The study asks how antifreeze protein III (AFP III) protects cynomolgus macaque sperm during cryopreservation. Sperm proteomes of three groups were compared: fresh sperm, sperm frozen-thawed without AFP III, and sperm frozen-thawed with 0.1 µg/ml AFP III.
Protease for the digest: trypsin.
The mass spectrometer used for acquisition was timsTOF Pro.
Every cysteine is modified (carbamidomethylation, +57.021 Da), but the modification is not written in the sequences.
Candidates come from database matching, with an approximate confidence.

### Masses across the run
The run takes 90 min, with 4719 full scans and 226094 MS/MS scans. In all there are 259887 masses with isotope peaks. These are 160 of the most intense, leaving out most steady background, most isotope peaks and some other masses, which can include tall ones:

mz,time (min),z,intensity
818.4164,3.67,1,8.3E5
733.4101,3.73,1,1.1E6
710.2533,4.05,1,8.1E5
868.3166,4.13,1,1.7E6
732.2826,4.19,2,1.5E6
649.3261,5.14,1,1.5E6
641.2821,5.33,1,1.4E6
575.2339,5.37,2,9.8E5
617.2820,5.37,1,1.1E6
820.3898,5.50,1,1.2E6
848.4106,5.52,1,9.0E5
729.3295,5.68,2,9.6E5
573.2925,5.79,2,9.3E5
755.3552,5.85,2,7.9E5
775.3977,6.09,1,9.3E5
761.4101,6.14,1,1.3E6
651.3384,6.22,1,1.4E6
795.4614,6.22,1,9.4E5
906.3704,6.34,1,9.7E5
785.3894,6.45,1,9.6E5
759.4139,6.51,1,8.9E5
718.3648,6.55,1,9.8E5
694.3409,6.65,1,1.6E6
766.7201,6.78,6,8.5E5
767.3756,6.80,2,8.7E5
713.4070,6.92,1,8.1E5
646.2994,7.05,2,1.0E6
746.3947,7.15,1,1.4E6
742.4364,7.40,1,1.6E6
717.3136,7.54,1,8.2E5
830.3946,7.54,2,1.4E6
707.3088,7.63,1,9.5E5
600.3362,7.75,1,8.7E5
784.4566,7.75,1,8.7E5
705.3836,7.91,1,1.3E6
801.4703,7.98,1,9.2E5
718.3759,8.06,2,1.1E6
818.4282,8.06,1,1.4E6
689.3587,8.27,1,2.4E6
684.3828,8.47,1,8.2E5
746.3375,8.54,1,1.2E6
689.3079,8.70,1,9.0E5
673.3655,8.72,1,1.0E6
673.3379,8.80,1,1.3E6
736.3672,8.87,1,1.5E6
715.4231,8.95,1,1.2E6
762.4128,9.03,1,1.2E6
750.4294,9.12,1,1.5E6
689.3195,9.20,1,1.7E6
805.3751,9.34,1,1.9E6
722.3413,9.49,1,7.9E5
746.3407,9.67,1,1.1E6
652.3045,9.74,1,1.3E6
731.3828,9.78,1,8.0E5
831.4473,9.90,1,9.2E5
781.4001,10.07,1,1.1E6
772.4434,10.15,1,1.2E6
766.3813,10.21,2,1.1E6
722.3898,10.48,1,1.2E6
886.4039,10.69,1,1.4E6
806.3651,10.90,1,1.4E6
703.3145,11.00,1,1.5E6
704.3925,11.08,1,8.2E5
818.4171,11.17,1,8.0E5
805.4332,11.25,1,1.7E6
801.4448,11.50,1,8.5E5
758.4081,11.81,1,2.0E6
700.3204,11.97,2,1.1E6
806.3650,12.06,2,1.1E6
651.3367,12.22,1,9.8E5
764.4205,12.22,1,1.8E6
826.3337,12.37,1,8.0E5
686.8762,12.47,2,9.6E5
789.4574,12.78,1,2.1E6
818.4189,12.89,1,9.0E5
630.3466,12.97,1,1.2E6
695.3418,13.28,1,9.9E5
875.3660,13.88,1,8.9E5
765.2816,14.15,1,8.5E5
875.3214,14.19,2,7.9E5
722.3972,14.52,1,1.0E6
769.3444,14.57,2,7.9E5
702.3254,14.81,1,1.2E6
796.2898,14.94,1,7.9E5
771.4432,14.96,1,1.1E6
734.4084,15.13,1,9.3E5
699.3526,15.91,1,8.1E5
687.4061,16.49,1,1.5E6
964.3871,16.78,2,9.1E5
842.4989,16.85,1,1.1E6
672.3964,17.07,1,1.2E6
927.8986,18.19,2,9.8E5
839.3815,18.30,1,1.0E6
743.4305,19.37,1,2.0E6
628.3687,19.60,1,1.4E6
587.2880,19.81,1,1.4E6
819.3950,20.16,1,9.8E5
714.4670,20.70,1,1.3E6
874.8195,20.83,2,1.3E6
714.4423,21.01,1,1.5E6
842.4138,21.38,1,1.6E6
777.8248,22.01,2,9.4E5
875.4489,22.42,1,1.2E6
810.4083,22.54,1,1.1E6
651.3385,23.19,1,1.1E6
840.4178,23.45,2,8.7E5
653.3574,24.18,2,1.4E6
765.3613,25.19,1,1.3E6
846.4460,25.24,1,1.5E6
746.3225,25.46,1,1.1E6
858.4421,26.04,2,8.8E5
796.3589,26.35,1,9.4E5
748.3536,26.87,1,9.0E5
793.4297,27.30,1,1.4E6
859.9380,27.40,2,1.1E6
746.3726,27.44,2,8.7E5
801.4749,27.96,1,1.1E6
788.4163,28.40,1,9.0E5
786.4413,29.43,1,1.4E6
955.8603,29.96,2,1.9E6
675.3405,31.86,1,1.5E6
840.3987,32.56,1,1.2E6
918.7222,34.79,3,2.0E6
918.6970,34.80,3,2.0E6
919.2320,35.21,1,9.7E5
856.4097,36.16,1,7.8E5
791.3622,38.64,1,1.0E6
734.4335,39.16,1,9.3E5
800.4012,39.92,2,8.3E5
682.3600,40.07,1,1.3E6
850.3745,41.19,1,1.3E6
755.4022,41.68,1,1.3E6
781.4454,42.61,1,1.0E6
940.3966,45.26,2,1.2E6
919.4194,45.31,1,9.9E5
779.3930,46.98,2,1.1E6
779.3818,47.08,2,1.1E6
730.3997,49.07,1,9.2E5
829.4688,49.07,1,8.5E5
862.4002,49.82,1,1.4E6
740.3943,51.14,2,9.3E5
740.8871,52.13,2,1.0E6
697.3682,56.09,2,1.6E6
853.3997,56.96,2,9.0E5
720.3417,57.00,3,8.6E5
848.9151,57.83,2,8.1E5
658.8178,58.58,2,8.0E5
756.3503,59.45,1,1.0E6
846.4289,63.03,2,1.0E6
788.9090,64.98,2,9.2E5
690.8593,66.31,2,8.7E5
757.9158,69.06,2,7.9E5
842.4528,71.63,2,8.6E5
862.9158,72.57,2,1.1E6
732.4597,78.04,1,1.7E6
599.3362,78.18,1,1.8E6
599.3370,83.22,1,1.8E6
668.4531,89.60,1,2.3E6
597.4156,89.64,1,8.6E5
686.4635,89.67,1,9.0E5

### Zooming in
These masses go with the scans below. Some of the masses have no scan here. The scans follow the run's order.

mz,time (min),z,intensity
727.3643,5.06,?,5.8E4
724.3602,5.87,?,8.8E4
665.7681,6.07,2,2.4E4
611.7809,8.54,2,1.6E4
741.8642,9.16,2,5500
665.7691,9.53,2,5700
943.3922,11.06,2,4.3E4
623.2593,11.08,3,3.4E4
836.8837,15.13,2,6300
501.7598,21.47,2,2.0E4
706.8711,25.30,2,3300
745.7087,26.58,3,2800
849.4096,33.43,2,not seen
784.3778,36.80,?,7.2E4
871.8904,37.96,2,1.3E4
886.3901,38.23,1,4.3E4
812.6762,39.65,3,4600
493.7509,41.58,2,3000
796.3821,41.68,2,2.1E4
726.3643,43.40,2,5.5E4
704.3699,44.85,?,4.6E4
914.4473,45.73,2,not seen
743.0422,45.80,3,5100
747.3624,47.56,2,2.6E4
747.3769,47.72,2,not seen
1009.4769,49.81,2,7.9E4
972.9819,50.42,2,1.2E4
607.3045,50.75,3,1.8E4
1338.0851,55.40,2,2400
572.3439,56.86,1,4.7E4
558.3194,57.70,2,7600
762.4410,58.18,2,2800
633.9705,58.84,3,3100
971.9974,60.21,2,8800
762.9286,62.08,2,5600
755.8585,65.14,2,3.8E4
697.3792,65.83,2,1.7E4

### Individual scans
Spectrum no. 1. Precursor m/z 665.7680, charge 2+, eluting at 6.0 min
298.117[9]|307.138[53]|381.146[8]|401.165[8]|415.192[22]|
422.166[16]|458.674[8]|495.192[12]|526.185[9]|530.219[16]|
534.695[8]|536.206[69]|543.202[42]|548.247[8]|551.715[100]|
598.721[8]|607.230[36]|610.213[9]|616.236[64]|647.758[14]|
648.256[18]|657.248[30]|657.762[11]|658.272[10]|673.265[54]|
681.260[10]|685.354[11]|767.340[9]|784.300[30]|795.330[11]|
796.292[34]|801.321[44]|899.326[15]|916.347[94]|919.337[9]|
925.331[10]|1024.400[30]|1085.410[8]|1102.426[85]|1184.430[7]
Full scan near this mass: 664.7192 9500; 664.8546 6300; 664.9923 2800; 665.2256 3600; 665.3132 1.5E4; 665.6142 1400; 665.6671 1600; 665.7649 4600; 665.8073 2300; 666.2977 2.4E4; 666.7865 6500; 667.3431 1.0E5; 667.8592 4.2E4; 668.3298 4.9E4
Interpreted peaks:
m/z 307.138: y2 +CK
m/z 422.166: y3 +D
m/z 536.206: y4 +N
m/z 673.265: y5 +H
m/z 801.321: y6 +Q
m/z 401.165: y6²⁺
m/z 916.347: y7 +D
m/z 458.674: y7²⁺
m/z 1102.426: y8 +W
m/z 551.715: y8²⁺
m/z 616.236: y9²⁺ +E
m/z 415.192: b3 +VEW
m/z 530.219: b4 +D
m/z 658.272: b5 +Q
m/z 795.330: b6 +H
m/z 1024.400: b8 +ND
m/z 1184.430: b9 +C
m/z 784.300: y6-NH3
m/z 899.326: y7-NH3
m/z 543.202: y8-NH3²⁺
m/z 607.230: y9-H2O²⁺
m/z 767.340: a6
m/z 381.146: DQH internal
m/z 495.192: DQHN internal
Top hit: VEWDQHNDCK
P(correct): 0.99

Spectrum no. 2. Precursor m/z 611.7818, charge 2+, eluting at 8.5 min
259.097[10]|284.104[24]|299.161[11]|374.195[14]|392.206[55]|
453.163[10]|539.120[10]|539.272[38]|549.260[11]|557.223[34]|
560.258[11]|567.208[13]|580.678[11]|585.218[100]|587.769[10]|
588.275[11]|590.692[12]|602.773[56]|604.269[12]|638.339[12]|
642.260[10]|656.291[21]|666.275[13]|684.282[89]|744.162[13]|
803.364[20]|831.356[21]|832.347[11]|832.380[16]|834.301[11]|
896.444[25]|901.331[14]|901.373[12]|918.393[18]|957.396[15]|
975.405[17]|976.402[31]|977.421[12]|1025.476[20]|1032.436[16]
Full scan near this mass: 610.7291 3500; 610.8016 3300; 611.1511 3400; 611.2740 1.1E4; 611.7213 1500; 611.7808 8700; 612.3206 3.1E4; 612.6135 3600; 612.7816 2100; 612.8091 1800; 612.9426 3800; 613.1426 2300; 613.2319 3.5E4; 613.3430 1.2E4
Interpreted peaks:
m/z 392.206: y4
m/z 539.272: y5 +F
m/z 638.339: y6 +V
m/z 896.444: y9 +GSN
m/z 1025.476: y10 +E
m/z 585.218: b6
m/z 684.282: b7 +V
m/z 831.356: b8 +F
m/z 918.393: b9 +S
m/z 975.405: b10 +G
m/z 374.195: y4-H2O
m/z 453.163: b5-H2O
m/z 567.208: b6-H2O
m/z 666.275: b7-H2O
m/z 901.373: b9-NH3
m/z 957.396: b10-H2O
m/z 557.223: a6
m/z 656.291: a7
m/z 602.773: prec-H2O²⁺
Top hit: QS[Dehydrated]EGSNVFSGTK
P(correct): 0.85

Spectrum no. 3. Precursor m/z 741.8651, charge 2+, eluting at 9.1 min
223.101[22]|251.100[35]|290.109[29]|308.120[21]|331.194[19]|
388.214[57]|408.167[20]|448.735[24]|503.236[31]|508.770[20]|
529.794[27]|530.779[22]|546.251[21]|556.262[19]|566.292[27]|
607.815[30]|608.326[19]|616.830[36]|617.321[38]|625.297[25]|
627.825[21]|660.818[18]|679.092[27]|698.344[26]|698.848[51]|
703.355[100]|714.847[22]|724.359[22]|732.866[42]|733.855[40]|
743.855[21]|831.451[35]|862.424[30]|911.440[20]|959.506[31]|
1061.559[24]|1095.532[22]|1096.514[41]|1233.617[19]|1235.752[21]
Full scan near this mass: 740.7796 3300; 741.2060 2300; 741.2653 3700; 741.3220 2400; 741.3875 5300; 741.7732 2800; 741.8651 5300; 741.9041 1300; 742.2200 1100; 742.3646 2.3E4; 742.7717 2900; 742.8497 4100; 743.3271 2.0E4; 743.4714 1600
Interpreted peaks:
m/z 331.194: y3 +PSK
m/z 388.214: y4 +G
m/z 503.236: y5 +D
m/z 703.355: y7 +TV
m/z 831.451: y8 +K
m/z 959.506: y9 +Q
m/z 530.779: y10²⁺ +T
m/z 566.292: y11²⁺ +A
m/z 616.830: y12²⁺ +T
m/z 698.344: y13²⁺ +Y
m/z 251.100: b2 +SY
m/z 1095.532: b10
m/z 625.297: b12²⁺ +GP
m/z 607.815: y12-H2O²⁺
m/z 732.866: prec-H2O²⁺
Top hit: SYTATQKTVDGPSK
P(correct): 0.99

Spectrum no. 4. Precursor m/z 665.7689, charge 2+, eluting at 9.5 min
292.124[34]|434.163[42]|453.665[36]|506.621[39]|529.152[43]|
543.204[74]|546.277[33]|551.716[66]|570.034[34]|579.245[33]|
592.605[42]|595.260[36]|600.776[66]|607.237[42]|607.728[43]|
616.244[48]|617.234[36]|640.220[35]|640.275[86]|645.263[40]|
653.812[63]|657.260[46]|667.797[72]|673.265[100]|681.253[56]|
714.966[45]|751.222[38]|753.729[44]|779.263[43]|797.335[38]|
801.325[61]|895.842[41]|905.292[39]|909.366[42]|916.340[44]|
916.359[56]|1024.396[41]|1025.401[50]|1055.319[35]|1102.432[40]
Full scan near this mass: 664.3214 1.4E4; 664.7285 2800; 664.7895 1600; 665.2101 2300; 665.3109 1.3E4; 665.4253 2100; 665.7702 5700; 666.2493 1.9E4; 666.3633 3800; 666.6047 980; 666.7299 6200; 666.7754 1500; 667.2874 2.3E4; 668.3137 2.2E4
Same precursor as scan 1, but 4 min later. The peaks in common include scan 1's b8, y5, y6, y7, y8, y8²⁺ and y9²⁺.
Interpreted peaks:
m/z 673.265: y5
m/z 801.325: y6 +Q
m/z 916.359: y7 +D
m/z 1102.432: y8 +W
m/z 551.716: y8²⁺
m/z 616.244: y9²⁺ +E
m/z 909.366: b7
m/z 1024.396: b8 +D
m/z 543.204: y8-NH3²⁺
m/z 607.237: y9-H2O²⁺
m/z 607.728: y9-NH3²⁺
m/z 640.275: b5-H2O
m/z 657.260: prec-NH3²⁺
m/z 1025.401: b8 isotope
Top hit: VEWDQHNDCK
P(correct): 0.99

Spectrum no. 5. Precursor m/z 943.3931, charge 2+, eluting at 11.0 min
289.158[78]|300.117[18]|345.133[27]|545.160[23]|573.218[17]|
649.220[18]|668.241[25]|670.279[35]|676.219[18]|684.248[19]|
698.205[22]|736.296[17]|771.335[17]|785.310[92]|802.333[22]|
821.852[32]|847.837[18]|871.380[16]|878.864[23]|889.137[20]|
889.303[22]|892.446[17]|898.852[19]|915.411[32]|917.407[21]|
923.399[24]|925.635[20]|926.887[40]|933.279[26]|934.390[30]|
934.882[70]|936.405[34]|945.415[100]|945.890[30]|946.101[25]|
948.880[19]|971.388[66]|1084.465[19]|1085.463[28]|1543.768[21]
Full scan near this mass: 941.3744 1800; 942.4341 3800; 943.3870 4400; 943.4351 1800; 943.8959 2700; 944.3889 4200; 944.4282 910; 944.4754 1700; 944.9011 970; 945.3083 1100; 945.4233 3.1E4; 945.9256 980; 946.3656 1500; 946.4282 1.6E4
Interpreted peaks:
m/z 289.158: y2 +NR
m/z 670.279: y5 +EHD
m/z 785.310: y6 +D
m/z 971.388: y7 +W
m/z 1084.465: y8 +I
m/z 771.335: y12²⁺
m/z 821.852: y13²⁺ +T
m/z 345.133: b3 +NET
m/z 573.218: b5 +NN
m/z 802.333: b7 +QT
m/z 915.411: b8 +I
m/z 684.248: b6-NH3
m/z 847.837: b14-NH3²⁺
m/z 934.390: prec-H2O²⁺
m/z 934.882: prec-NH3²⁺
Top hit: NETNNQTIWDEHDNR
P(correct): 0.99

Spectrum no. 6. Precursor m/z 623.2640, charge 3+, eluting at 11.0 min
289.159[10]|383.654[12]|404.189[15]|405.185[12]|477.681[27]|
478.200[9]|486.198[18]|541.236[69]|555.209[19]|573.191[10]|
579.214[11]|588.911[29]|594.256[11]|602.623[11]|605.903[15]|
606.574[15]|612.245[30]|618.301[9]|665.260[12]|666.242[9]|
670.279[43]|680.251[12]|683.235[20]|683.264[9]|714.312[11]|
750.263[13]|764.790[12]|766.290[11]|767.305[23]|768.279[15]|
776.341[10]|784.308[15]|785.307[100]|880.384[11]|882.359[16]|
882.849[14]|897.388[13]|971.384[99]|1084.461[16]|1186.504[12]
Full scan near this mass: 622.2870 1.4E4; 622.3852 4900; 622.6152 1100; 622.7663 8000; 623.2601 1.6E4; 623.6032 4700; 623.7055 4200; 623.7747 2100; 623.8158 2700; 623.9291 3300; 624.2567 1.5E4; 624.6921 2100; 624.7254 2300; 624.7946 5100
Compared with scan 5, this peptide measures about 18.00 Da lighter. The peaks in common include that scan's y2, y5, y6, y7 and y8. Shifted by that mass: that scan's b5 to 555.209.
Interpreted peaks:
m/z 289.159: y2 +NR
m/z 404.189: y3 +D
m/z 541.236: y4 +H
m/z 670.279: y5 +E
m/z 785.307: y6 +D
m/z 971.384: y7 +W
m/z 486.198: y7²⁺
m/z 1084.461: y8 +I
m/z 714.312: y11²⁺ +NQT
m/z 555.209: b5
m/z 683.264: b6 +Q
m/z 784.308: b7 +T
m/z 897.388: b8 +I
m/z 768.279: y6-NH3
m/z 477.681: y7-NH3²⁺
m/z 665.260: b6-H2O
m/z 666.242: b6-NH3
m/z 766.290: b7-H2O
m/z 767.305: b7-NH3
m/z 880.384: b8-NH3
Top hit: NET[Dehydrated]NNQTIWDEHDNR
P(correct): 0.55
Alternative assignments: NE[Dehydrated]TNNQTIWDEHDNR 0.30

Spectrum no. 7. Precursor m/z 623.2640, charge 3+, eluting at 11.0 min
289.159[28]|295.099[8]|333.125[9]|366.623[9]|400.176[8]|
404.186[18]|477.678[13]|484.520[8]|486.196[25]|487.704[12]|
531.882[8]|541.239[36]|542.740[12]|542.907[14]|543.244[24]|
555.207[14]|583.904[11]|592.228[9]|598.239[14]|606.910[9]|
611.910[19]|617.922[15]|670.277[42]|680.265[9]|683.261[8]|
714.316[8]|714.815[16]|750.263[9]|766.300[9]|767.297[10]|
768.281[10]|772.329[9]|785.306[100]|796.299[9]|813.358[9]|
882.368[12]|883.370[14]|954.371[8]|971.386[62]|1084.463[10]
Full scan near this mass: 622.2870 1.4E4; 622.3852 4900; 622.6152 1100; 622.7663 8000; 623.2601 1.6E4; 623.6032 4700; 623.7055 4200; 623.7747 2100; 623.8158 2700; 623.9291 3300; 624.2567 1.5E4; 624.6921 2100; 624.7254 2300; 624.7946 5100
Relative to scan 5, this peptide measures about 18.00 Da lighter. Recurring here: scan 5's y2, y5, y6, y7 and y8. Moved by the same mass: scan 5's b5 to 555.207.
Interpreted peaks:
m/z 289.159: y2 +NR
m/z 404.186: y3 +D
m/z 541.239: y4 +H
m/z 670.277: y5 +E
m/z 785.306: y6 +D
m/z 971.386: y7 +W
m/z 486.196: y7²⁺
m/z 1084.463: y8 +I
m/z 542.740: y8²⁺
m/z 714.316: y11²⁺ +NQT
m/z 555.207: b5
m/z 683.261: b6 +Q
m/z 768.281: y6-NH3
m/z 954.371: y7-NH3
m/z 477.678: y7-NH3²⁺
m/z 766.300: b7-H2O
m/z 767.297: b7-NH3
Top hit: NET[Dehydrated]NNQTIWDEHDNR
P(correct): 0.55
Alternative assignments: NE[Dehydrated]TNNQTIWDEHDNR 0.30

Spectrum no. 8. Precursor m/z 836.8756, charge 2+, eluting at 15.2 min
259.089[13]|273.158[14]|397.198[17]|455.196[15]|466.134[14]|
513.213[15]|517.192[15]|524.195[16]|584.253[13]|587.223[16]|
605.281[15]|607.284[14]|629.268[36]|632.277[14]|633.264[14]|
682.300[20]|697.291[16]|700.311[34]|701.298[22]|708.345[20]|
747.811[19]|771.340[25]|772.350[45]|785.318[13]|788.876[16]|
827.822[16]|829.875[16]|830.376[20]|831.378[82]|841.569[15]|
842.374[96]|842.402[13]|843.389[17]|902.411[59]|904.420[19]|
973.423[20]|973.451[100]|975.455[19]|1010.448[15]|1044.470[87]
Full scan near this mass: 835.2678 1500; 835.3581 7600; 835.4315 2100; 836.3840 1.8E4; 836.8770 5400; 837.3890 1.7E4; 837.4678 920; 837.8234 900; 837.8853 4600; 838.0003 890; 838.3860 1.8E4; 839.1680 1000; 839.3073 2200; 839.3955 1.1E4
Interpreted peaks:
m/z 605.281: y5
m/z 831.378: y7 +PE
m/z 902.411: y8 +A
m/z 973.451: y9 +A
m/z 1044.470: y10 +A
m/z 629.268: b6
m/z 700.311: b7 +A
m/z 771.340: b8 +A
m/z 842.374: b9 +A
m/z 682.300: b7-H2O
Top hit: IGEEEAAAAPEAETER
P(correct): 0.90

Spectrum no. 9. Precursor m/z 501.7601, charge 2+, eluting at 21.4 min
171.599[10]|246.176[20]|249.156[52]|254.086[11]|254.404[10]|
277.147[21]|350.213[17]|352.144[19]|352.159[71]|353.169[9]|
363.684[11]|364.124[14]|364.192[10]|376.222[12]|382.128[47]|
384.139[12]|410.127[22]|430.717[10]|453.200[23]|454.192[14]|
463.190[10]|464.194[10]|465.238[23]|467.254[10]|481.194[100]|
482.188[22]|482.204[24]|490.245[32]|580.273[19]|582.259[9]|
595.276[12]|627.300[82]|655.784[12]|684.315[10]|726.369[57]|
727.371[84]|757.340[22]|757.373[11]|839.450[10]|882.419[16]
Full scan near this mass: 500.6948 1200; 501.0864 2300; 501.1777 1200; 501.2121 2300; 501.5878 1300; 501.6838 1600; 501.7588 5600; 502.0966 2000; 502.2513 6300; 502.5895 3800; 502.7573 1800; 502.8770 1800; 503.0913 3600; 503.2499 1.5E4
Interpreted peaks:
m/z 246.176: y2 +VK
m/z 490.245: y4 +DE
m/z 627.300: y5 +H
m/z 726.369: y6 +V
m/z 363.684: y6²⁺
m/z 839.450: y7 +I
m/z 277.147: b2 +YI
m/z 376.222: b3 +V
m/z 757.340: b6 +HDE
m/z 249.156: a2
m/z 350.213: IVH internal
m/z 352.159: VHD internal
m/z 382.128: HDE internal
m/z 465.238: IVHD internal
m/z 481.194: VHDE internal
Top hit: YIVHDEVK
P(correct): 0.99

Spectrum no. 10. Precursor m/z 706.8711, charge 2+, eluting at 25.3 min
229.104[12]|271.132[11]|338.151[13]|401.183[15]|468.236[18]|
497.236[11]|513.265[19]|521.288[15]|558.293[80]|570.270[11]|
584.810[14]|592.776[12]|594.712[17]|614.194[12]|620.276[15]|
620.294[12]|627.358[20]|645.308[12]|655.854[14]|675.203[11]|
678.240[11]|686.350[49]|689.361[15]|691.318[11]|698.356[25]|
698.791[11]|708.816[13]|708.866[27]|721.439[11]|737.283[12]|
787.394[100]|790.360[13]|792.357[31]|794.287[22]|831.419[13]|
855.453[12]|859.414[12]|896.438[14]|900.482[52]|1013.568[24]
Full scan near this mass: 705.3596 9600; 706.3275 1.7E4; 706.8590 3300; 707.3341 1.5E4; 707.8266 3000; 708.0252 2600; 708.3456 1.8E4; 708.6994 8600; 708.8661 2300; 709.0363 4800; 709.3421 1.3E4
Interpreted peaks:
m/z 558.293: y5
m/z 686.350: y6 +Q
m/z 787.394: y7 +T
m/z 900.482: y8 +L
m/z 1013.568: y9 +L
m/z 513.265: b5
m/z 855.453: b8 +LTQ
m/z 698.356: prec-NH3²⁺
Top hit: LDGNLLTQPGQTR
P(correct): 0.90

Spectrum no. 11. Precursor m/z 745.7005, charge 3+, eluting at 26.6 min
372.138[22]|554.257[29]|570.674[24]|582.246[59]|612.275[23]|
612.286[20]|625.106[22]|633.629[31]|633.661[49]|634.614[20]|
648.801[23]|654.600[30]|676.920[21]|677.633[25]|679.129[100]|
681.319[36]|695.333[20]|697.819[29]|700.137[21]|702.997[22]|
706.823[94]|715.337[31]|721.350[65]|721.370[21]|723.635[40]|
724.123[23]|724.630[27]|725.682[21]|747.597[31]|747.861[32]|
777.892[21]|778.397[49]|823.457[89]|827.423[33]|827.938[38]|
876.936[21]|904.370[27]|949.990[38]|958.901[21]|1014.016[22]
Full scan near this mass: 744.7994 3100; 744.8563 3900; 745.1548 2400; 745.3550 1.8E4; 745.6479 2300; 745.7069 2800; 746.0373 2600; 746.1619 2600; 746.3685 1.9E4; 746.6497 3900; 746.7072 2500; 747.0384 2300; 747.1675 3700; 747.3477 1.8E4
Interpreted peaks:
m/z 823.457: y7
m/z 721.370: y12²⁺
m/z 777.892: y13²⁺ +L
m/z 827.423: y14²⁺ +V
m/z 1014.016: y17²⁺ +EPF
m/z 582.246: b5
m/z 681.319: b6 +V
m/z 706.823: b12²⁺
m/z 697.819: b12-H2O²⁺
m/z 554.257: a5
Top hit: [Glu->pyro-Glu]-EPEPFVLHHDQTPESHILK
P(correct): 0.40

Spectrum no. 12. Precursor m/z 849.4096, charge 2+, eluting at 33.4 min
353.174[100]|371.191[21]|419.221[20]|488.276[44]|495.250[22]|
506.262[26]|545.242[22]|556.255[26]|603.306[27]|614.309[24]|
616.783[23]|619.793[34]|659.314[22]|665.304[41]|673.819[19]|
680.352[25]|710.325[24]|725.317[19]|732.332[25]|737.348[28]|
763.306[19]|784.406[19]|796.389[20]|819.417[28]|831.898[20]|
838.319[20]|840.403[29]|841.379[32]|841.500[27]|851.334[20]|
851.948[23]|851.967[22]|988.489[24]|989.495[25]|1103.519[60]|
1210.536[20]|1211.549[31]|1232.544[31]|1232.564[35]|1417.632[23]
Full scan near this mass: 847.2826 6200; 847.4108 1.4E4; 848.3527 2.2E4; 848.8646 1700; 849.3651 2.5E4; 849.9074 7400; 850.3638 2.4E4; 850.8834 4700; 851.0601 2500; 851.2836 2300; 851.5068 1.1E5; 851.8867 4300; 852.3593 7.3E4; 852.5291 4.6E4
Interpreted peaks:
m/z 488.276: y4
m/z 603.306: y5 +D
m/z 732.332: y6 +E
m/z 988.489: y8 +KQ
m/z 1103.519: y9 +D
m/z 1232.564: y10 +E
m/z 616.783: y10²⁺
m/z 737.348: y12²⁺ +QL
m/z 353.174: b3 +[Gln->pyro-Glu]-QLQ
m/z 710.325: b6 +LED
m/z 1210.536: b10
m/z 840.403: prec-H2O²⁺
m/z 989.495: y8 isotope
Top hit: [Gln->pyro-Glu]-QLQLEDKQEDLEAR
P(correct): 0.90

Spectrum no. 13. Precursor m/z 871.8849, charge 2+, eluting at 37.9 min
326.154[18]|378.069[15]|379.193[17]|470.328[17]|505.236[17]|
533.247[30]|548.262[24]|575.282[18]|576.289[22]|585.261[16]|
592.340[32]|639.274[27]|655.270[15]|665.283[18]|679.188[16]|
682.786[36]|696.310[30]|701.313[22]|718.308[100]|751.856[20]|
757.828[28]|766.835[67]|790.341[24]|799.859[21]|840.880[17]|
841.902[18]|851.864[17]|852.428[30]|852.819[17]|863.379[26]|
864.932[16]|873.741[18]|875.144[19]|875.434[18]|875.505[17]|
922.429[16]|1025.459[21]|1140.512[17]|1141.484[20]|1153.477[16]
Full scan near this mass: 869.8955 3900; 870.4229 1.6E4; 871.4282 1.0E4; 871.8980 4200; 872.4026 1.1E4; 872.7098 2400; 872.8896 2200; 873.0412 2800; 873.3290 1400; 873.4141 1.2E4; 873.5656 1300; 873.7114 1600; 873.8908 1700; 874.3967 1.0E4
Interpreted peaks:
m/z 696.310: y6
m/z 1025.459: y9 +SEL
m/z 639.274: y11²⁺ +HD
m/z 682.786: y12²⁺ +S
m/z 766.835: y14²⁺ +PA
m/z 379.193: b4
m/z 718.308: b7 +SHD
m/z 757.828: y14-H2O²⁺
m/z 585.261: b6-H2O
m/z 863.379: prec-NH3²⁺
Top hit: [Gln->pyro-Glu]-QVPASHDSELMASMTR
P(correct): 0.90

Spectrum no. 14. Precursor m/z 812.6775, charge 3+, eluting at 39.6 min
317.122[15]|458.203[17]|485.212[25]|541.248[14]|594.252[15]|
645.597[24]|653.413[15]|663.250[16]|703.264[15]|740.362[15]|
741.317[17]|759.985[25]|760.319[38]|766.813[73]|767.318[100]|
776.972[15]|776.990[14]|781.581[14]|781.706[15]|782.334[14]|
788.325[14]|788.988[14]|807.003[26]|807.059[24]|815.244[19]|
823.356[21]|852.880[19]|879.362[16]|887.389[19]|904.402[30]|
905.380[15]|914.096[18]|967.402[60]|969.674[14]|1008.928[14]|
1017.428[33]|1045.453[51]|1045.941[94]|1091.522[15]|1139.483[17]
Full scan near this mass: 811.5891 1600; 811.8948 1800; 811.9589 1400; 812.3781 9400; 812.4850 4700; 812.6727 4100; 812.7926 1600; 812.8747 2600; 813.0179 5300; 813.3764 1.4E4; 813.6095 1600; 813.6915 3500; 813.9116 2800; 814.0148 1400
Interpreted peaks:
m/z 766.813: y14²⁺
m/z 823.356: y15²⁺ +L
m/z 887.389: y16²⁺ +Q
m/z 967.402: y17²⁺ +C
m/z 1045.453: y19²⁺ +GV
m/z 1139.483: y21²⁺ +GM
m/z 759.985: y21³⁺
m/z 663.250: b7
m/z 904.402: b9 +QL
m/z 485.212: b6-H2O
m/z 807.003: prec-NH3³⁺
m/z 760.319: y21³⁺ isotope
m/z 767.318: y14²⁺ isotope
Top hit: ASGMGVCQLPGESHYVSFDGSNH
P(correct): 0.90

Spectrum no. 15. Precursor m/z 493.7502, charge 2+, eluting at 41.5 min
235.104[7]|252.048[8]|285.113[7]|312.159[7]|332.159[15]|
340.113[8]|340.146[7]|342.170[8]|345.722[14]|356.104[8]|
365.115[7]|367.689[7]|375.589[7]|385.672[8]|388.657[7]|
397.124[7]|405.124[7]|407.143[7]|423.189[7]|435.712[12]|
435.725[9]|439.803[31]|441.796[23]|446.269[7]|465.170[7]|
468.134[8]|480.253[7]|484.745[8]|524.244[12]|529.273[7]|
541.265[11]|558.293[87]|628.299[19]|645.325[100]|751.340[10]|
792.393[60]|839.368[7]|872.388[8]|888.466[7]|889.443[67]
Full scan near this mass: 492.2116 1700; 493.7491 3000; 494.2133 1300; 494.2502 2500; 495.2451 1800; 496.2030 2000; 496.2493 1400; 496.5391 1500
Interpreted peaks:
m/z 558.293: y5
m/z 645.325: y6 +S
m/z 792.393: y7 +F
m/z 889.443: y8 +P
m/z 541.265: y5-NH3
m/z 628.299: y6-NH3
m/z 484.745: prec-H2O²⁺
m/z 332.159: PFS internal
Top hit: PPFSPATNR
P(correct): 0.98

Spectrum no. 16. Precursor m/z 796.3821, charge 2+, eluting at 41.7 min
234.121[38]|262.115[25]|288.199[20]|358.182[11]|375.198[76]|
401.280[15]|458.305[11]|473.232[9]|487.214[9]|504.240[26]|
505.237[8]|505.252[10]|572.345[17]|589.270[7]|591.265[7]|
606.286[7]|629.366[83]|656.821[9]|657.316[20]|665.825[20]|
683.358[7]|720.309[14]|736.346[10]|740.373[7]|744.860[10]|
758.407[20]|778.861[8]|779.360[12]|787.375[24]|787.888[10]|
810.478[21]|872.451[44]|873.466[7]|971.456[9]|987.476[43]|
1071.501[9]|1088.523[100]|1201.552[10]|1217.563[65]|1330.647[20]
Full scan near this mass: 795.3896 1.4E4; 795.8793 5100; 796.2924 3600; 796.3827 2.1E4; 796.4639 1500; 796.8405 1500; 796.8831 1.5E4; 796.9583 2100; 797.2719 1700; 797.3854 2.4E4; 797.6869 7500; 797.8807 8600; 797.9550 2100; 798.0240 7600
Interpreted peaks:
m/z 288.199: y2 +LR
m/z 401.280: y3 +I
m/z 458.305: y4 +G
m/z 572.345: y5 +N
m/z 629.366: y6 +G
m/z 758.407: y7 +E
m/z 872.451: y8 +N
m/z 987.476: y9 +D
m/z 1088.523: y10 +T
m/z 1217.563: y11 +E
m/z 1330.647: y12 +L
m/z 665.825: y12²⁺
m/z 262.115: b2 +NF
m/z 375.198: b3 +L
m/z 504.240: b4 +E
m/z 720.309: b6 +TD
m/z 1071.501: y10-NH3
m/z 656.821: y12-H2O²⁺
m/z 657.316: y12-NH3²⁺
m/z 487.214: b4-NH3
m/z 234.121: a2
m/z 787.375: prec-H2O²⁺
Top hit: NFLETDNEGNGILR
P(correct): 0.99

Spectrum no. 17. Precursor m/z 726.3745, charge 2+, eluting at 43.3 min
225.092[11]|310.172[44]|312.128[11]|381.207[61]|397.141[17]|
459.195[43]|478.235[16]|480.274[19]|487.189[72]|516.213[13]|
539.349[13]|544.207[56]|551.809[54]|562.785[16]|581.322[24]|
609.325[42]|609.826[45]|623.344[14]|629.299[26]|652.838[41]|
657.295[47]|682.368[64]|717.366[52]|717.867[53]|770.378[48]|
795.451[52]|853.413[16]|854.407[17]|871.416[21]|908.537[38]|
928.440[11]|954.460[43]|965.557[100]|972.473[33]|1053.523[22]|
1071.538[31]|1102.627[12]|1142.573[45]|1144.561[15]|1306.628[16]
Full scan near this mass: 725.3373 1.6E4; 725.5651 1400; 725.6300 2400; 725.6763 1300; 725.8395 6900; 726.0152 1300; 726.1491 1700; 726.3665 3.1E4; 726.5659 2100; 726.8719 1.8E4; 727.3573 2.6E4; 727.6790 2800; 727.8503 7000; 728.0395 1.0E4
Interpreted peaks:
m/z 310.172: y2 +YK
m/z 381.207: y3 +A
m/z 480.274: y4 +V
m/z 581.322: y5 +T
m/z 682.368: y6 +T
m/z 795.451: y7 +L
m/z 908.537: y8 +L
m/z 965.557: y9 +G
m/z 1102.627: y10 +H
m/z 551.809: y10²⁺
m/z 609.325: y11²⁺ +D
m/z 652.838: y12²⁺ +S
m/z 487.189: b4
m/z 544.207: b5 +G
m/z 657.295: b6 +L
m/z 770.378: b7 +L
m/z 871.416: b8 +T
m/z 972.473: b9 +T
m/z 1071.538: b10 +V
m/z 1142.573: b11 +A
m/z 853.413: b8-H2O
m/z 954.460: b9-H2O
m/z 1053.523: b10-H2O
m/z 562.785: b11-H2O²⁺
m/z 459.195: a4
m/z 516.213: a5
m/z 629.299: a6
m/z 717.366: prec-H2O²⁺
m/z 717.867: prec-NH3²⁺
m/z 397.141: SDHG internal
m/z 609.826: y11²⁺ isotope
Top hit: FSDHGLLTTVAYK
P(correct): 0.99

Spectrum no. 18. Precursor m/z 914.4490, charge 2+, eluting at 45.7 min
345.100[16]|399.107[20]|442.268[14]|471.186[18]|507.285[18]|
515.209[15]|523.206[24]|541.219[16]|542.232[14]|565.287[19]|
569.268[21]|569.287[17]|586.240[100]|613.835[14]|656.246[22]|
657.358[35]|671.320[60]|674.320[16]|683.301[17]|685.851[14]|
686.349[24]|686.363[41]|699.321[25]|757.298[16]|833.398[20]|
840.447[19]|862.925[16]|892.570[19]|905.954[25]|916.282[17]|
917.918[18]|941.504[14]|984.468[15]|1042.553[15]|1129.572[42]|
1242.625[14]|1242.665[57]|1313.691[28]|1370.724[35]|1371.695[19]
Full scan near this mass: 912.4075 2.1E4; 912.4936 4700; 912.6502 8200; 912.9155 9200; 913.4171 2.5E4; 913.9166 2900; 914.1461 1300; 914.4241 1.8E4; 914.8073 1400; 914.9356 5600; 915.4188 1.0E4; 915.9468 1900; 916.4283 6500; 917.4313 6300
Interpreted peaks:
m/z 840.447: y8
m/z 941.504: y9 +T
m/z 1042.553: y10 +T
m/z 1129.572: y11 +S
m/z 565.287: y11²⁺
m/z 1242.665: y12 +I
m/z 1313.691: y13 +A
m/z 657.358: y13²⁺
m/z 1370.724: y14 +G
m/z 685.851: y14²⁺
m/z 345.100: b3 +DND
m/z 515.209: b5 +IG
m/z 586.240: b6 +A
m/z 699.321: b7 +I
m/z 905.954: prec-NH3²⁺
Top hit: DNDIGAISTTGHGESILK
P(correct): 0.90

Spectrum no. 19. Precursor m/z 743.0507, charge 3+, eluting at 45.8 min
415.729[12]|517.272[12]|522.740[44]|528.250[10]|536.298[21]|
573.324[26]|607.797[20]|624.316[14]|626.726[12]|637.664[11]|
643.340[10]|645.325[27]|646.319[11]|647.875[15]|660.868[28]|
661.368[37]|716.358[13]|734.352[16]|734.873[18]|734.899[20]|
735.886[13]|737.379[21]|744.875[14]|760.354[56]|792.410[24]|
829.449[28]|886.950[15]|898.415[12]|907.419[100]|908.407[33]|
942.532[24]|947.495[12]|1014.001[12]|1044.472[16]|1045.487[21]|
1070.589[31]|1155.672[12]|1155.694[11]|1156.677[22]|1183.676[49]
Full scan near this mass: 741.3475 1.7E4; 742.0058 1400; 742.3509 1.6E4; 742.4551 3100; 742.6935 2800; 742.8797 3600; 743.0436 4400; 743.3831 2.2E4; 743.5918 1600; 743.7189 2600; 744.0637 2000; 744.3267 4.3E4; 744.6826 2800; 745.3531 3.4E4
Interpreted peaks:
m/z 517.272: y4
m/z 645.325: y5 +Q
m/z 760.354: y6 +D
m/z 907.419: y7 +F
m/z 1044.472: y8 +H
m/z 522.740: y8²⁺
m/z 607.797: y10²⁺ +GL
m/z 643.340: y16³⁺
m/z 716.358: b6
m/z 829.449: b7 +I
m/z 942.532: b8 +I
m/z 1070.589: b10 +AG
m/z 1183.676: b11 +L
m/z 660.868: b12²⁺ +H
m/z 1155.672: a11
m/z 737.379: prec-NH3³⁺
m/z 661.368: b12²⁺ isotope
Top hit: LADRPYIIAGLHFDQEVNR
P(correct): 0.99

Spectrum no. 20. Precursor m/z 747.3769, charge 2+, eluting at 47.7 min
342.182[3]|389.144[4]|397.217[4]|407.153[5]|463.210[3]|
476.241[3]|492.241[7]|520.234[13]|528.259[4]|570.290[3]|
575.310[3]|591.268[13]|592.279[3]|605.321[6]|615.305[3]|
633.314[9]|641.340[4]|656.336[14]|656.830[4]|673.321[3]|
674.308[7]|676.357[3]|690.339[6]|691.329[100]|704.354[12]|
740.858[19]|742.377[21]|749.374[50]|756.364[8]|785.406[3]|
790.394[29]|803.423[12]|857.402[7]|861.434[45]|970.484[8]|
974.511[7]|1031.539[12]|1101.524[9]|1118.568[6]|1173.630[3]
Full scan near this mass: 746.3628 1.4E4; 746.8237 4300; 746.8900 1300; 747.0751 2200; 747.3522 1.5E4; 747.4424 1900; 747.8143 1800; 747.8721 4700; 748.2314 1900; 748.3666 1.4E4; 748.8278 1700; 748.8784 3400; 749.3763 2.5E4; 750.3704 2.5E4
Interpreted peaks:
m/z 691.329: y7
m/z 790.394: y8 +V
m/z 861.434: y9 +A
m/z 974.511: y10 +I
m/z 1031.539: y11 +G
m/z 1118.568: y12 +S
m/z 463.210: b4
m/z 520.234: b5 +G
m/z 633.314: b6 +I
m/z 704.354: b7 +A
m/z 803.423: b8 +V
m/z 673.321: y7-H2O
m/z 674.308: y7-NH3
m/z 1101.524: y12-NH3
m/z 615.305: b6-H2O
m/z 785.406: b8-H2O
m/z 492.241: a5
m/z 605.321: a6
m/z 676.357: a7
m/z 407.153: DFSG internal
Top hit: IDFSGIAVPGTSSSR
P(correct): 0.90

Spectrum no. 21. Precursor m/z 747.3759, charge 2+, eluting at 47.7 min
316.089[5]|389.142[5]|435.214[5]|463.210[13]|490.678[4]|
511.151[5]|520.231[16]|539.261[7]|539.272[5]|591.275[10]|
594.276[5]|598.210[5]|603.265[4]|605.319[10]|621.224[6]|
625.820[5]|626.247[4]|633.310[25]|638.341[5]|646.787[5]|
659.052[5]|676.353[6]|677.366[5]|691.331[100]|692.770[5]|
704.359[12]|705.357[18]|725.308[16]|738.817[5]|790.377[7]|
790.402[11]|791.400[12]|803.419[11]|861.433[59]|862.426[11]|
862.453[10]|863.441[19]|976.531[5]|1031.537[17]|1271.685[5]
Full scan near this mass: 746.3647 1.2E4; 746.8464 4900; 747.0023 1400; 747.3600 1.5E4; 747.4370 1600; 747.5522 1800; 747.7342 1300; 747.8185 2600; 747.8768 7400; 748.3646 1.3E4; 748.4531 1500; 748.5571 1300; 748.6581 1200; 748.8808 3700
The same precursor as scan 20 and at about the same time. Recurring here: scan 20's b5, b6, b7, b8, y7, y8, y9 and y11.
Interpreted peaks:
m/z 594.276: y6
m/z 691.331: y7 +P
m/z 790.402: y8 +V
m/z 861.433: y9 +A
m/z 1031.537: y11 +GI
m/z 463.210: b4
m/z 520.231: b5 +G
m/z 633.310: b6 +I
m/z 704.359: b7 +A
m/z 803.419: b8 +V
m/z 605.319: a6
Top hit: IDFSGIAVPGTSSSR
P(correct): 0.90

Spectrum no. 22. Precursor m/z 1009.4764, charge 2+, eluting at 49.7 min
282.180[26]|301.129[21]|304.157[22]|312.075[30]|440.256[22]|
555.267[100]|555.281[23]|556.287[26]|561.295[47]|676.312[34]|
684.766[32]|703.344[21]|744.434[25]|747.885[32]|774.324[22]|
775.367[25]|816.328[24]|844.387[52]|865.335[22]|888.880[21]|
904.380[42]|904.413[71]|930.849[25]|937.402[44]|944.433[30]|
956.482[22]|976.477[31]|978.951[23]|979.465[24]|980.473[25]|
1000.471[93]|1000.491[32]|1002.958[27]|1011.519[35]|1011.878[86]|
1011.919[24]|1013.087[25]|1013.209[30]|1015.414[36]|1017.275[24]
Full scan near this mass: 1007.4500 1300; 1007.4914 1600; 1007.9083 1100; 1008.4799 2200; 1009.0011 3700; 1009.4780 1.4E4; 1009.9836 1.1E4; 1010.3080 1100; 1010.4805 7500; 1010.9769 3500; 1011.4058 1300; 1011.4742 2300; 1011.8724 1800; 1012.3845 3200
Interpreted peaks:
m/z 304.157: y2 +ER
m/z 561.295: y5 +GLS
m/z 676.312: y6 +D
m/z 904.413: y18²⁺
m/z 282.180: b3 +PLA
m/z 440.256: b5 +GT
m/z 555.281: b6 +D
m/z 956.482: y9-H2O
m/z 1000.491: prec-H2O²⁺
Top hit: PLAGTDGETTTQGLDGLSER
P(correct): 0.50

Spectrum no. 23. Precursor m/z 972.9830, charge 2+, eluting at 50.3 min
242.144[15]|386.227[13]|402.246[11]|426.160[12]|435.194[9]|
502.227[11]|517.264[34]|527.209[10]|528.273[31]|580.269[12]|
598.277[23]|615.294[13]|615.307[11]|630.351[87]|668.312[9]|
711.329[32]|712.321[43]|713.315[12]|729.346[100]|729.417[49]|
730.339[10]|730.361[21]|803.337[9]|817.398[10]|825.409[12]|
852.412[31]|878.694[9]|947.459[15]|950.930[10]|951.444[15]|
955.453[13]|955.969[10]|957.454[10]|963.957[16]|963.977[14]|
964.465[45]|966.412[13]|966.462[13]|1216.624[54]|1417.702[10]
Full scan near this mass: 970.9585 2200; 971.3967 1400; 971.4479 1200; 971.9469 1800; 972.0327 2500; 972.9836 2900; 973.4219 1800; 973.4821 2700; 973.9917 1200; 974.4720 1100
Interpreted peaks:
m/z 402.246: y3 +INR
m/z 517.264: y4 +D
m/z 630.351: y5 +L
m/z 729.417: y6 +V
m/z 1216.624: y10
m/z 1417.702: y12 +SN
m/z 852.412: y15²⁺ +ATN
m/z 242.144: b2 +LQ
m/z 528.273: b5 +ATN
m/z 615.307: b6 +S
m/z 729.346: b7 +N
m/z 955.453: b9 +PE
m/z 598.277: b6-NH3
m/z 711.329: b7-H2O
m/z 712.321: b7-NH3
m/z 963.977: prec-H2O²⁺
m/z 964.465: prec-NH3²⁺
Top hit: LQATNSNPENFVLDINR
P(correct): 0.99

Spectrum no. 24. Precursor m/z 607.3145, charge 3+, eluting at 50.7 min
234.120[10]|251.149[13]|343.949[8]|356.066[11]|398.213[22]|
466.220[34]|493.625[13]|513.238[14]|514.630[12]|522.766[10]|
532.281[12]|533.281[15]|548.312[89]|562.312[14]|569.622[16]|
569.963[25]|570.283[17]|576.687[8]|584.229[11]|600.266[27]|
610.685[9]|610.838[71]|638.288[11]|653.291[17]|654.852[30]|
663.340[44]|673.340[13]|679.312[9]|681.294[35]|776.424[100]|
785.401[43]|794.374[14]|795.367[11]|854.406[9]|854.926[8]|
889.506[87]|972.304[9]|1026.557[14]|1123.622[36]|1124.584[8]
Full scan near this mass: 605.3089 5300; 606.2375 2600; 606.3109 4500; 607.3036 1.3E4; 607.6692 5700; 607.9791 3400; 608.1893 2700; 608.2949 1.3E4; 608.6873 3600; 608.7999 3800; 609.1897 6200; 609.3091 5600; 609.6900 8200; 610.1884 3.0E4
Interpreted peaks:
m/z 548.312: y4
m/z 663.340: y5 +D
m/z 776.424: y6 +L
m/z 889.506: y7 +L
m/z 1026.557: y8 +H
m/z 1123.622: y9 +P
m/z 562.312: y9²⁺
m/z 610.838: y10²⁺ +P
m/z 785.401: y13²⁺ +FDS
m/z 569.622: y14³⁺ +H
m/z 251.149: b2 +LH
m/z 398.213: b3 +F
m/z 513.238: b4 +D
m/z 600.266: b5 +S
m/z 794.374: b7 +PP
m/z 466.220: b8²⁺ +H
m/z 522.766: b9²⁺ +L
m/z 679.312: b6-H2O
Top hit: LHFDSPPHLLDIYPR
P(correct): 0.99

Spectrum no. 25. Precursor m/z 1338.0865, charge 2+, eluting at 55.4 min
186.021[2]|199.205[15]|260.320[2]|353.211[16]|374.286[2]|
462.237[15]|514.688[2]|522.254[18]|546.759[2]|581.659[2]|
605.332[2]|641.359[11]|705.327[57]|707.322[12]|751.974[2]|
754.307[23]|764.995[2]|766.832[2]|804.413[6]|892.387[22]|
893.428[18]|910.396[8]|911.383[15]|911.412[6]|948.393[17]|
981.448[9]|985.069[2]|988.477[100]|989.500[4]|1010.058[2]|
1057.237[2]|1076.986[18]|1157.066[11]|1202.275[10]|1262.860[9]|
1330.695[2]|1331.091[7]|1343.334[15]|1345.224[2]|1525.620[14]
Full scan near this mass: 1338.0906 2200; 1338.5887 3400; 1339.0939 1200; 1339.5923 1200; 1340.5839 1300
Interpreted peaks:
m/z 705.327: y6
m/z 804.413: y7 +V
m/z 988.477: y9 +PS
m/z 910.396: b8
m/z 981.448: b9 +A
m/z 892.387: b8-H2O
Top hit: GSSLIYCEANNEWYPSVPSCVSR
P(correct): 0.60

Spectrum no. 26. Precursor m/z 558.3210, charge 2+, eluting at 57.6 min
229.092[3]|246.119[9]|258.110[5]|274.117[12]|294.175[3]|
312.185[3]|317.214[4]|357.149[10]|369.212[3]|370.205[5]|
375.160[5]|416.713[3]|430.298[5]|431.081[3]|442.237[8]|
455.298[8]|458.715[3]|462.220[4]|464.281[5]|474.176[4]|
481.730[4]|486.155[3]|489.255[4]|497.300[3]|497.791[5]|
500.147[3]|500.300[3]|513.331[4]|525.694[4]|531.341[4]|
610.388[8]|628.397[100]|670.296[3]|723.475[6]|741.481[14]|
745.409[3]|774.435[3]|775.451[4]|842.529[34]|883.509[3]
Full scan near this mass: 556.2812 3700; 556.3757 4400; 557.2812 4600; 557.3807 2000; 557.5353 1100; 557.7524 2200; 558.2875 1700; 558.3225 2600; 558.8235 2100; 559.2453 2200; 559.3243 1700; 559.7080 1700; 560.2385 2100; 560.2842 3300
Interpreted peaks:
m/z 317.214: y3 +GLK
m/z 430.298: y4 +L
m/z 531.341: y5 +T
m/z 628.397: y6 +P
m/z 741.481: y7 +I
m/z 842.529: y8 +T
m/z 274.117: b2 +SW
m/z 375.160: b3 +T
m/z 513.331: y5-H2O
m/z 610.388: y6-H2O
m/z 723.475: y7-H2O
m/z 357.149: b3-H2O
m/z 246.119: a2
m/z 369.212: PTLG internal
Top hit: SWTIPTLGLK
P(correct): 0.99

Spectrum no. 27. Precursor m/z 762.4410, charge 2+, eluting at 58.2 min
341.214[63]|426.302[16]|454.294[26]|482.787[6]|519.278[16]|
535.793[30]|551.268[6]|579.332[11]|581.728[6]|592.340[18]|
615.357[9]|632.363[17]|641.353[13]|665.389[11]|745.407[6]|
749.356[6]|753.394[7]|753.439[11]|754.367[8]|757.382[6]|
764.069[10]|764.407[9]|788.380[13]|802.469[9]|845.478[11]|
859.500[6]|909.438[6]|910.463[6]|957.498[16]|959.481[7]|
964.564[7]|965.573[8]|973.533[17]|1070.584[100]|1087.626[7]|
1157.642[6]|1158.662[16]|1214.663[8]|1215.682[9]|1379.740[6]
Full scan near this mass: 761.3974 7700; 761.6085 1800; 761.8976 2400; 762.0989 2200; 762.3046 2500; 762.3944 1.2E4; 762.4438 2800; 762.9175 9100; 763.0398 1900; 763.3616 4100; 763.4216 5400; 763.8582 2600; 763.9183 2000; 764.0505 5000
Interpreted peaks:
m/z 519.278: y5
m/z 632.363: y6 +I
m/z 802.469: y8 +GI
m/z 859.500: y9 +G
m/z 973.533: y10 +N
m/z 1070.584: y11 +P
m/z 535.793: y11²⁺
m/z 592.340: y12²⁺ +L
m/z 341.214: b3 +ILN
m/z 454.294: b4 +L
m/z 665.389: b6 +PN
m/z 1158.662: b12-NH3
m/z 426.302: a4
m/z 753.439: prec-H2O²⁺
Top hit: ILNLPNGGIIGISSR
P(correct): 0.99

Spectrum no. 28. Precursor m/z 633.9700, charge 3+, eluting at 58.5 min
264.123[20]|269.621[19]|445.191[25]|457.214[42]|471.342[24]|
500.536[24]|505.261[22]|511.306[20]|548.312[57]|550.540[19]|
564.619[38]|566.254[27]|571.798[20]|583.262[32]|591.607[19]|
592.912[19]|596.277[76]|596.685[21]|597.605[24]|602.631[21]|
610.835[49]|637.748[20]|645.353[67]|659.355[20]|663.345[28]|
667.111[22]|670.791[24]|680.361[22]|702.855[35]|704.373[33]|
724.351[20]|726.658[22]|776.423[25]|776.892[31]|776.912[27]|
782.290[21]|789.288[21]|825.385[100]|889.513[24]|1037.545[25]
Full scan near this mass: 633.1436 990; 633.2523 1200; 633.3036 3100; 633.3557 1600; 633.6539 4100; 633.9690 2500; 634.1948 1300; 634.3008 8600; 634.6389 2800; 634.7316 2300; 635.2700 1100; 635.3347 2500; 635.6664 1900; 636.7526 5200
Relative to scan 24, this peptide measures about 79.97 Da heavier. The peaks in common include that scan's y4, y5, y6, y7 and y10²⁺. Moved by the same mass, divided by the ion's charge: that scan's y13²⁺ to 825.385, y14³⁺ to 596.277.
Interpreted peaks:
m/z 548.312: y4
m/z 663.345: y5 +D
m/z 776.423: y6 +L
m/z 889.513: y7 +L
m/z 610.835: y10²⁺ +PPH
m/z 825.385: y13²⁺ +FDS[Phospho]
m/z 596.277: y14³⁺ +H
m/z 645.353: y11-H3PO4²⁺
m/z 702.855: y12-H3PO4²⁺
m/z 457.214: b8-H3PO4²⁺
m/z 724.351: b12-H2O²⁺
m/z 505.261: LDIY internal
Top hit: LHFDS[Phospho]PPHLLDIYPR
P(correct): 0.98

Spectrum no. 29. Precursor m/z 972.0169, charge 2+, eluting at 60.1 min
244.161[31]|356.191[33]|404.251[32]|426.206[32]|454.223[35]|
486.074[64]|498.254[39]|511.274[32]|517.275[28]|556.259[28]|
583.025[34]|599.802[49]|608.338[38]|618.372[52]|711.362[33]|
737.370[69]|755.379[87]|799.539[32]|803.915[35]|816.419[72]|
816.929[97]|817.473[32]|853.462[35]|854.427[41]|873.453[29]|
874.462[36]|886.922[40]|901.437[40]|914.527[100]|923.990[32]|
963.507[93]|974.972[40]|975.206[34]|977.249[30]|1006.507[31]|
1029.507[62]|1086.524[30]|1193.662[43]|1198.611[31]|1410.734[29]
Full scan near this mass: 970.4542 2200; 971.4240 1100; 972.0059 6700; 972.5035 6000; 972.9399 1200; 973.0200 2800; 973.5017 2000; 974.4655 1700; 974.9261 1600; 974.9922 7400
Interpreted peaks:
m/z 404.251: y4
m/z 618.372: y6 +LT
m/z 817.473: y8 +AQ
m/z 914.527: y9 +P
m/z 816.419: y15²⁺
m/z 901.437: b8
m/z 1029.507: b9 +Q
m/z 1410.734: y13-NH3
m/z 711.362: b13-NH3²⁺
m/z 873.453: a8
m/z 963.507: prec-NH3²⁺
Top hit: PTLGFTHFQPAQLTTVGK
P(correct): 0.60

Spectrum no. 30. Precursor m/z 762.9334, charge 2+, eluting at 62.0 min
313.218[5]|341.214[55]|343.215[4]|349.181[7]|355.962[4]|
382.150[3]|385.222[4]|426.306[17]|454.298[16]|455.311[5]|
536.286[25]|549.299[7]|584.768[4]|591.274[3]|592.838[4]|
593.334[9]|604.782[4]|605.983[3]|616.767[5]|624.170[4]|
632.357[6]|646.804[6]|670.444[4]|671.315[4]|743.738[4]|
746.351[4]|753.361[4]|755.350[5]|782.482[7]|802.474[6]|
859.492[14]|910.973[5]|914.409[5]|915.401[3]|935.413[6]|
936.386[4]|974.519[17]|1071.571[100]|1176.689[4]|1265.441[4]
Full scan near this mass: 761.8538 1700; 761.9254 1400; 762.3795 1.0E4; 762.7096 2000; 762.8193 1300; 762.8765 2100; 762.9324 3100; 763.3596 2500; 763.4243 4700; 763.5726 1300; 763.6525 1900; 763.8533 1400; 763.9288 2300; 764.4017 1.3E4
Relative to scan 27, the neutral mass is about 0.98 Da heavier. Recurring here: scan 27's b3, b4, y6, y8 and y9. Moved by the same mass, divided by the ion's charge: that scan's y10 to 974.519, y11 to 1071.571, y11²⁺ to 536.286, y12²⁺ to 592.838.
Interpreted peaks:
m/z 349.181: y3 +SSR
m/z 632.357: y6 +IGI
m/z 802.474: y8 +GI
m/z 859.492: y9 +G
m/z 974.519: y10 +N[Deamidated]
m/z 1071.571: y11 +P
m/z 536.286: y11²⁺
m/z 592.838: y12²⁺ +L
m/z 341.214: b3 +ILN
m/z 454.298: b4 +L
m/z 1176.689: b12
m/z 313.218: a3
m/z 426.306: a4
Top hit: ILNLPN[Deamidated]GGIIGISSR
P(correct): 0.90

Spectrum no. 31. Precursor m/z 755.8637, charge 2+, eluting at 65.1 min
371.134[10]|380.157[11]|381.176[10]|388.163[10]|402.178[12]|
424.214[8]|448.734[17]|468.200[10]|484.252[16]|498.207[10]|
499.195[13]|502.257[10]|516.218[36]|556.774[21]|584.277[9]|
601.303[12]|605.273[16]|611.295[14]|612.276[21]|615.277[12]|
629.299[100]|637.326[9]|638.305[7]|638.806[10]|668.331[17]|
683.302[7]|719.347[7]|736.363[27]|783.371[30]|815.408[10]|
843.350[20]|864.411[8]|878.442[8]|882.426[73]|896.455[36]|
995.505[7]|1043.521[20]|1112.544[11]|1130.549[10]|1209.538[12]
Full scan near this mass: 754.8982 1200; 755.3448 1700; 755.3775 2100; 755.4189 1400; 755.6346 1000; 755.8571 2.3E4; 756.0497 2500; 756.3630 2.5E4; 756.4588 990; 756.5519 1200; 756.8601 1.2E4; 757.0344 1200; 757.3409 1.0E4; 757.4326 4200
Interpreted peaks:
m/z 381.176: y3 +YAQ
m/z 468.200: y4 +S
m/z 615.277: y5 +F
m/z 882.426: y8 +PGL
m/z 995.505: y9 +L
m/z 388.163: b3 +QVC
m/z 516.218: b4 +Q
m/z 629.299: b5 +L
m/z 783.371: b7 +PG
m/z 896.455: b8 +L
m/z 1043.521: b9 +F
m/z 1130.549: b10 +S
m/z 864.411: y8-H2O
m/z 371.134: b3-NH3
m/z 498.207: b4-H2O
m/z 499.195: b4-NH3
m/z 611.295: b5-H2O
m/z 612.276: b5-NH3
m/z 878.442: b8-H2O
m/z 1112.544: b10-H2O
m/z 601.303: a5
m/z 402.178: CQL internal
m/z 502.257: PGLFS internal
Top hit: QVCQLPGLFSYAQ
P(correct): 0.99

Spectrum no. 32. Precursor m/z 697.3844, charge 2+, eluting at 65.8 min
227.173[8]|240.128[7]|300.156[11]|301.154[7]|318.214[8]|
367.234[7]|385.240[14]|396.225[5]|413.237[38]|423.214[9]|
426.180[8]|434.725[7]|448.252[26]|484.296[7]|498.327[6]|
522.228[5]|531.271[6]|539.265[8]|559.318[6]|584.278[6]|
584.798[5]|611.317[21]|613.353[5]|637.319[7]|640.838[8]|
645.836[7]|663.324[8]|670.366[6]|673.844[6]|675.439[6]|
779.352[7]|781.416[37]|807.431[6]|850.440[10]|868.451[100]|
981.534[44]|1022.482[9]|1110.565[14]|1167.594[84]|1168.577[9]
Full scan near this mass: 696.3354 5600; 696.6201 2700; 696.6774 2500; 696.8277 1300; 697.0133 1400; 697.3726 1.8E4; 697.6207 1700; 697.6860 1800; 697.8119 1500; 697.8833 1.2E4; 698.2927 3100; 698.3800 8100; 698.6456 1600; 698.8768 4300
Interpreted peaks:
m/z 448.252: y4
m/z 611.317: y5 +Y
m/z 781.416: y7 +GL
m/z 868.451: y8 +S
m/z 434.725: y8²⁺
m/z 981.534: y9 +L
m/z 1110.565: y10 +E
m/z 1167.594: y11 +G
m/z 640.838: y12²⁺ +L
m/z 227.173: b2 +LL
m/z 413.237: b4 +GE
m/z 613.353: b6 +LS
m/z 670.366: b7 +G
m/z 850.440: y8-H2O
m/z 385.240: a4
Top hit: LLGELSGLYMGLK
P(correct): 0.99

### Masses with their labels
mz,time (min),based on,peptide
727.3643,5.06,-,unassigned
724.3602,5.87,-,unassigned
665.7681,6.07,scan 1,VEWDQHNDCK
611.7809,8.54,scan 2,QS[Dehydrated]EGSNVFSGTK
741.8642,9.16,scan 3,SYTATQKTVDGPSK
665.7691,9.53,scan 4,VEWDQHNDCK
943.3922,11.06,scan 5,NETNNQTIWDEHDNR
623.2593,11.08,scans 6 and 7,NET[Dehydrated]NNQTIWDEHDNR (site uncertain)
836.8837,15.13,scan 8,IGEEEAAAAPEAETER
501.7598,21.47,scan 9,YIVHDEVK
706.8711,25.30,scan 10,LDGNLLTQPGQTR
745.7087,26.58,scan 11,[Glu->pyro-Glu]-EPEPFVLHHDQTPESHILK (only a guess)
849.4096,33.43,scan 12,[Gln->pyro-Glu]-QLQLEDKQEDLEAR
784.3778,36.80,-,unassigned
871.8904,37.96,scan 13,[Gln->pyro-Glu]-QVPASHDSELMASMTR
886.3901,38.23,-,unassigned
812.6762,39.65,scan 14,ASGMGVCQLPGESHYVSFDGSNH
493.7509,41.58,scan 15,PPFSPATNR
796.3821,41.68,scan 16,NFLETDNEGNGILR
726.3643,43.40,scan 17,FSDHGLLTTVAYK
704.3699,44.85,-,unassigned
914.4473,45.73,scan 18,DNDIGAISTTGHGESILK
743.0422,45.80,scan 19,LADRPYIIAGLHFDQEVNR
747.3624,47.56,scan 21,IDFSGIAVPGTSSSR
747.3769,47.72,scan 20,IDFSGIAVPGTSSSR
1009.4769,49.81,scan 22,PLAGTDGETTTQGLDGLSER (uncertain)
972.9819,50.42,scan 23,LQATNSNPENFVLDINR
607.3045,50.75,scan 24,LHFDSPPHLLDIYPR
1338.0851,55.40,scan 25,GSSLIYCEANNEWYPSVPSCVSR (uncertain)
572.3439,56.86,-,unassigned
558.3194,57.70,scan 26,SWTIPTLGLK
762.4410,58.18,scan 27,ILNLPNGGIIGISSR
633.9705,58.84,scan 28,LHFDS[Phospho]PPHLLDIYPR
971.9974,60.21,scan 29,PTLGFTHFQPAQLTTVGK (uncertain)
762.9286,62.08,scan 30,ILNLPN[Deamidated]GGIIGISSR
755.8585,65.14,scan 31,QVCQLPGLFSYAQ
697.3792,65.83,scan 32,LLGELSGLYMGLK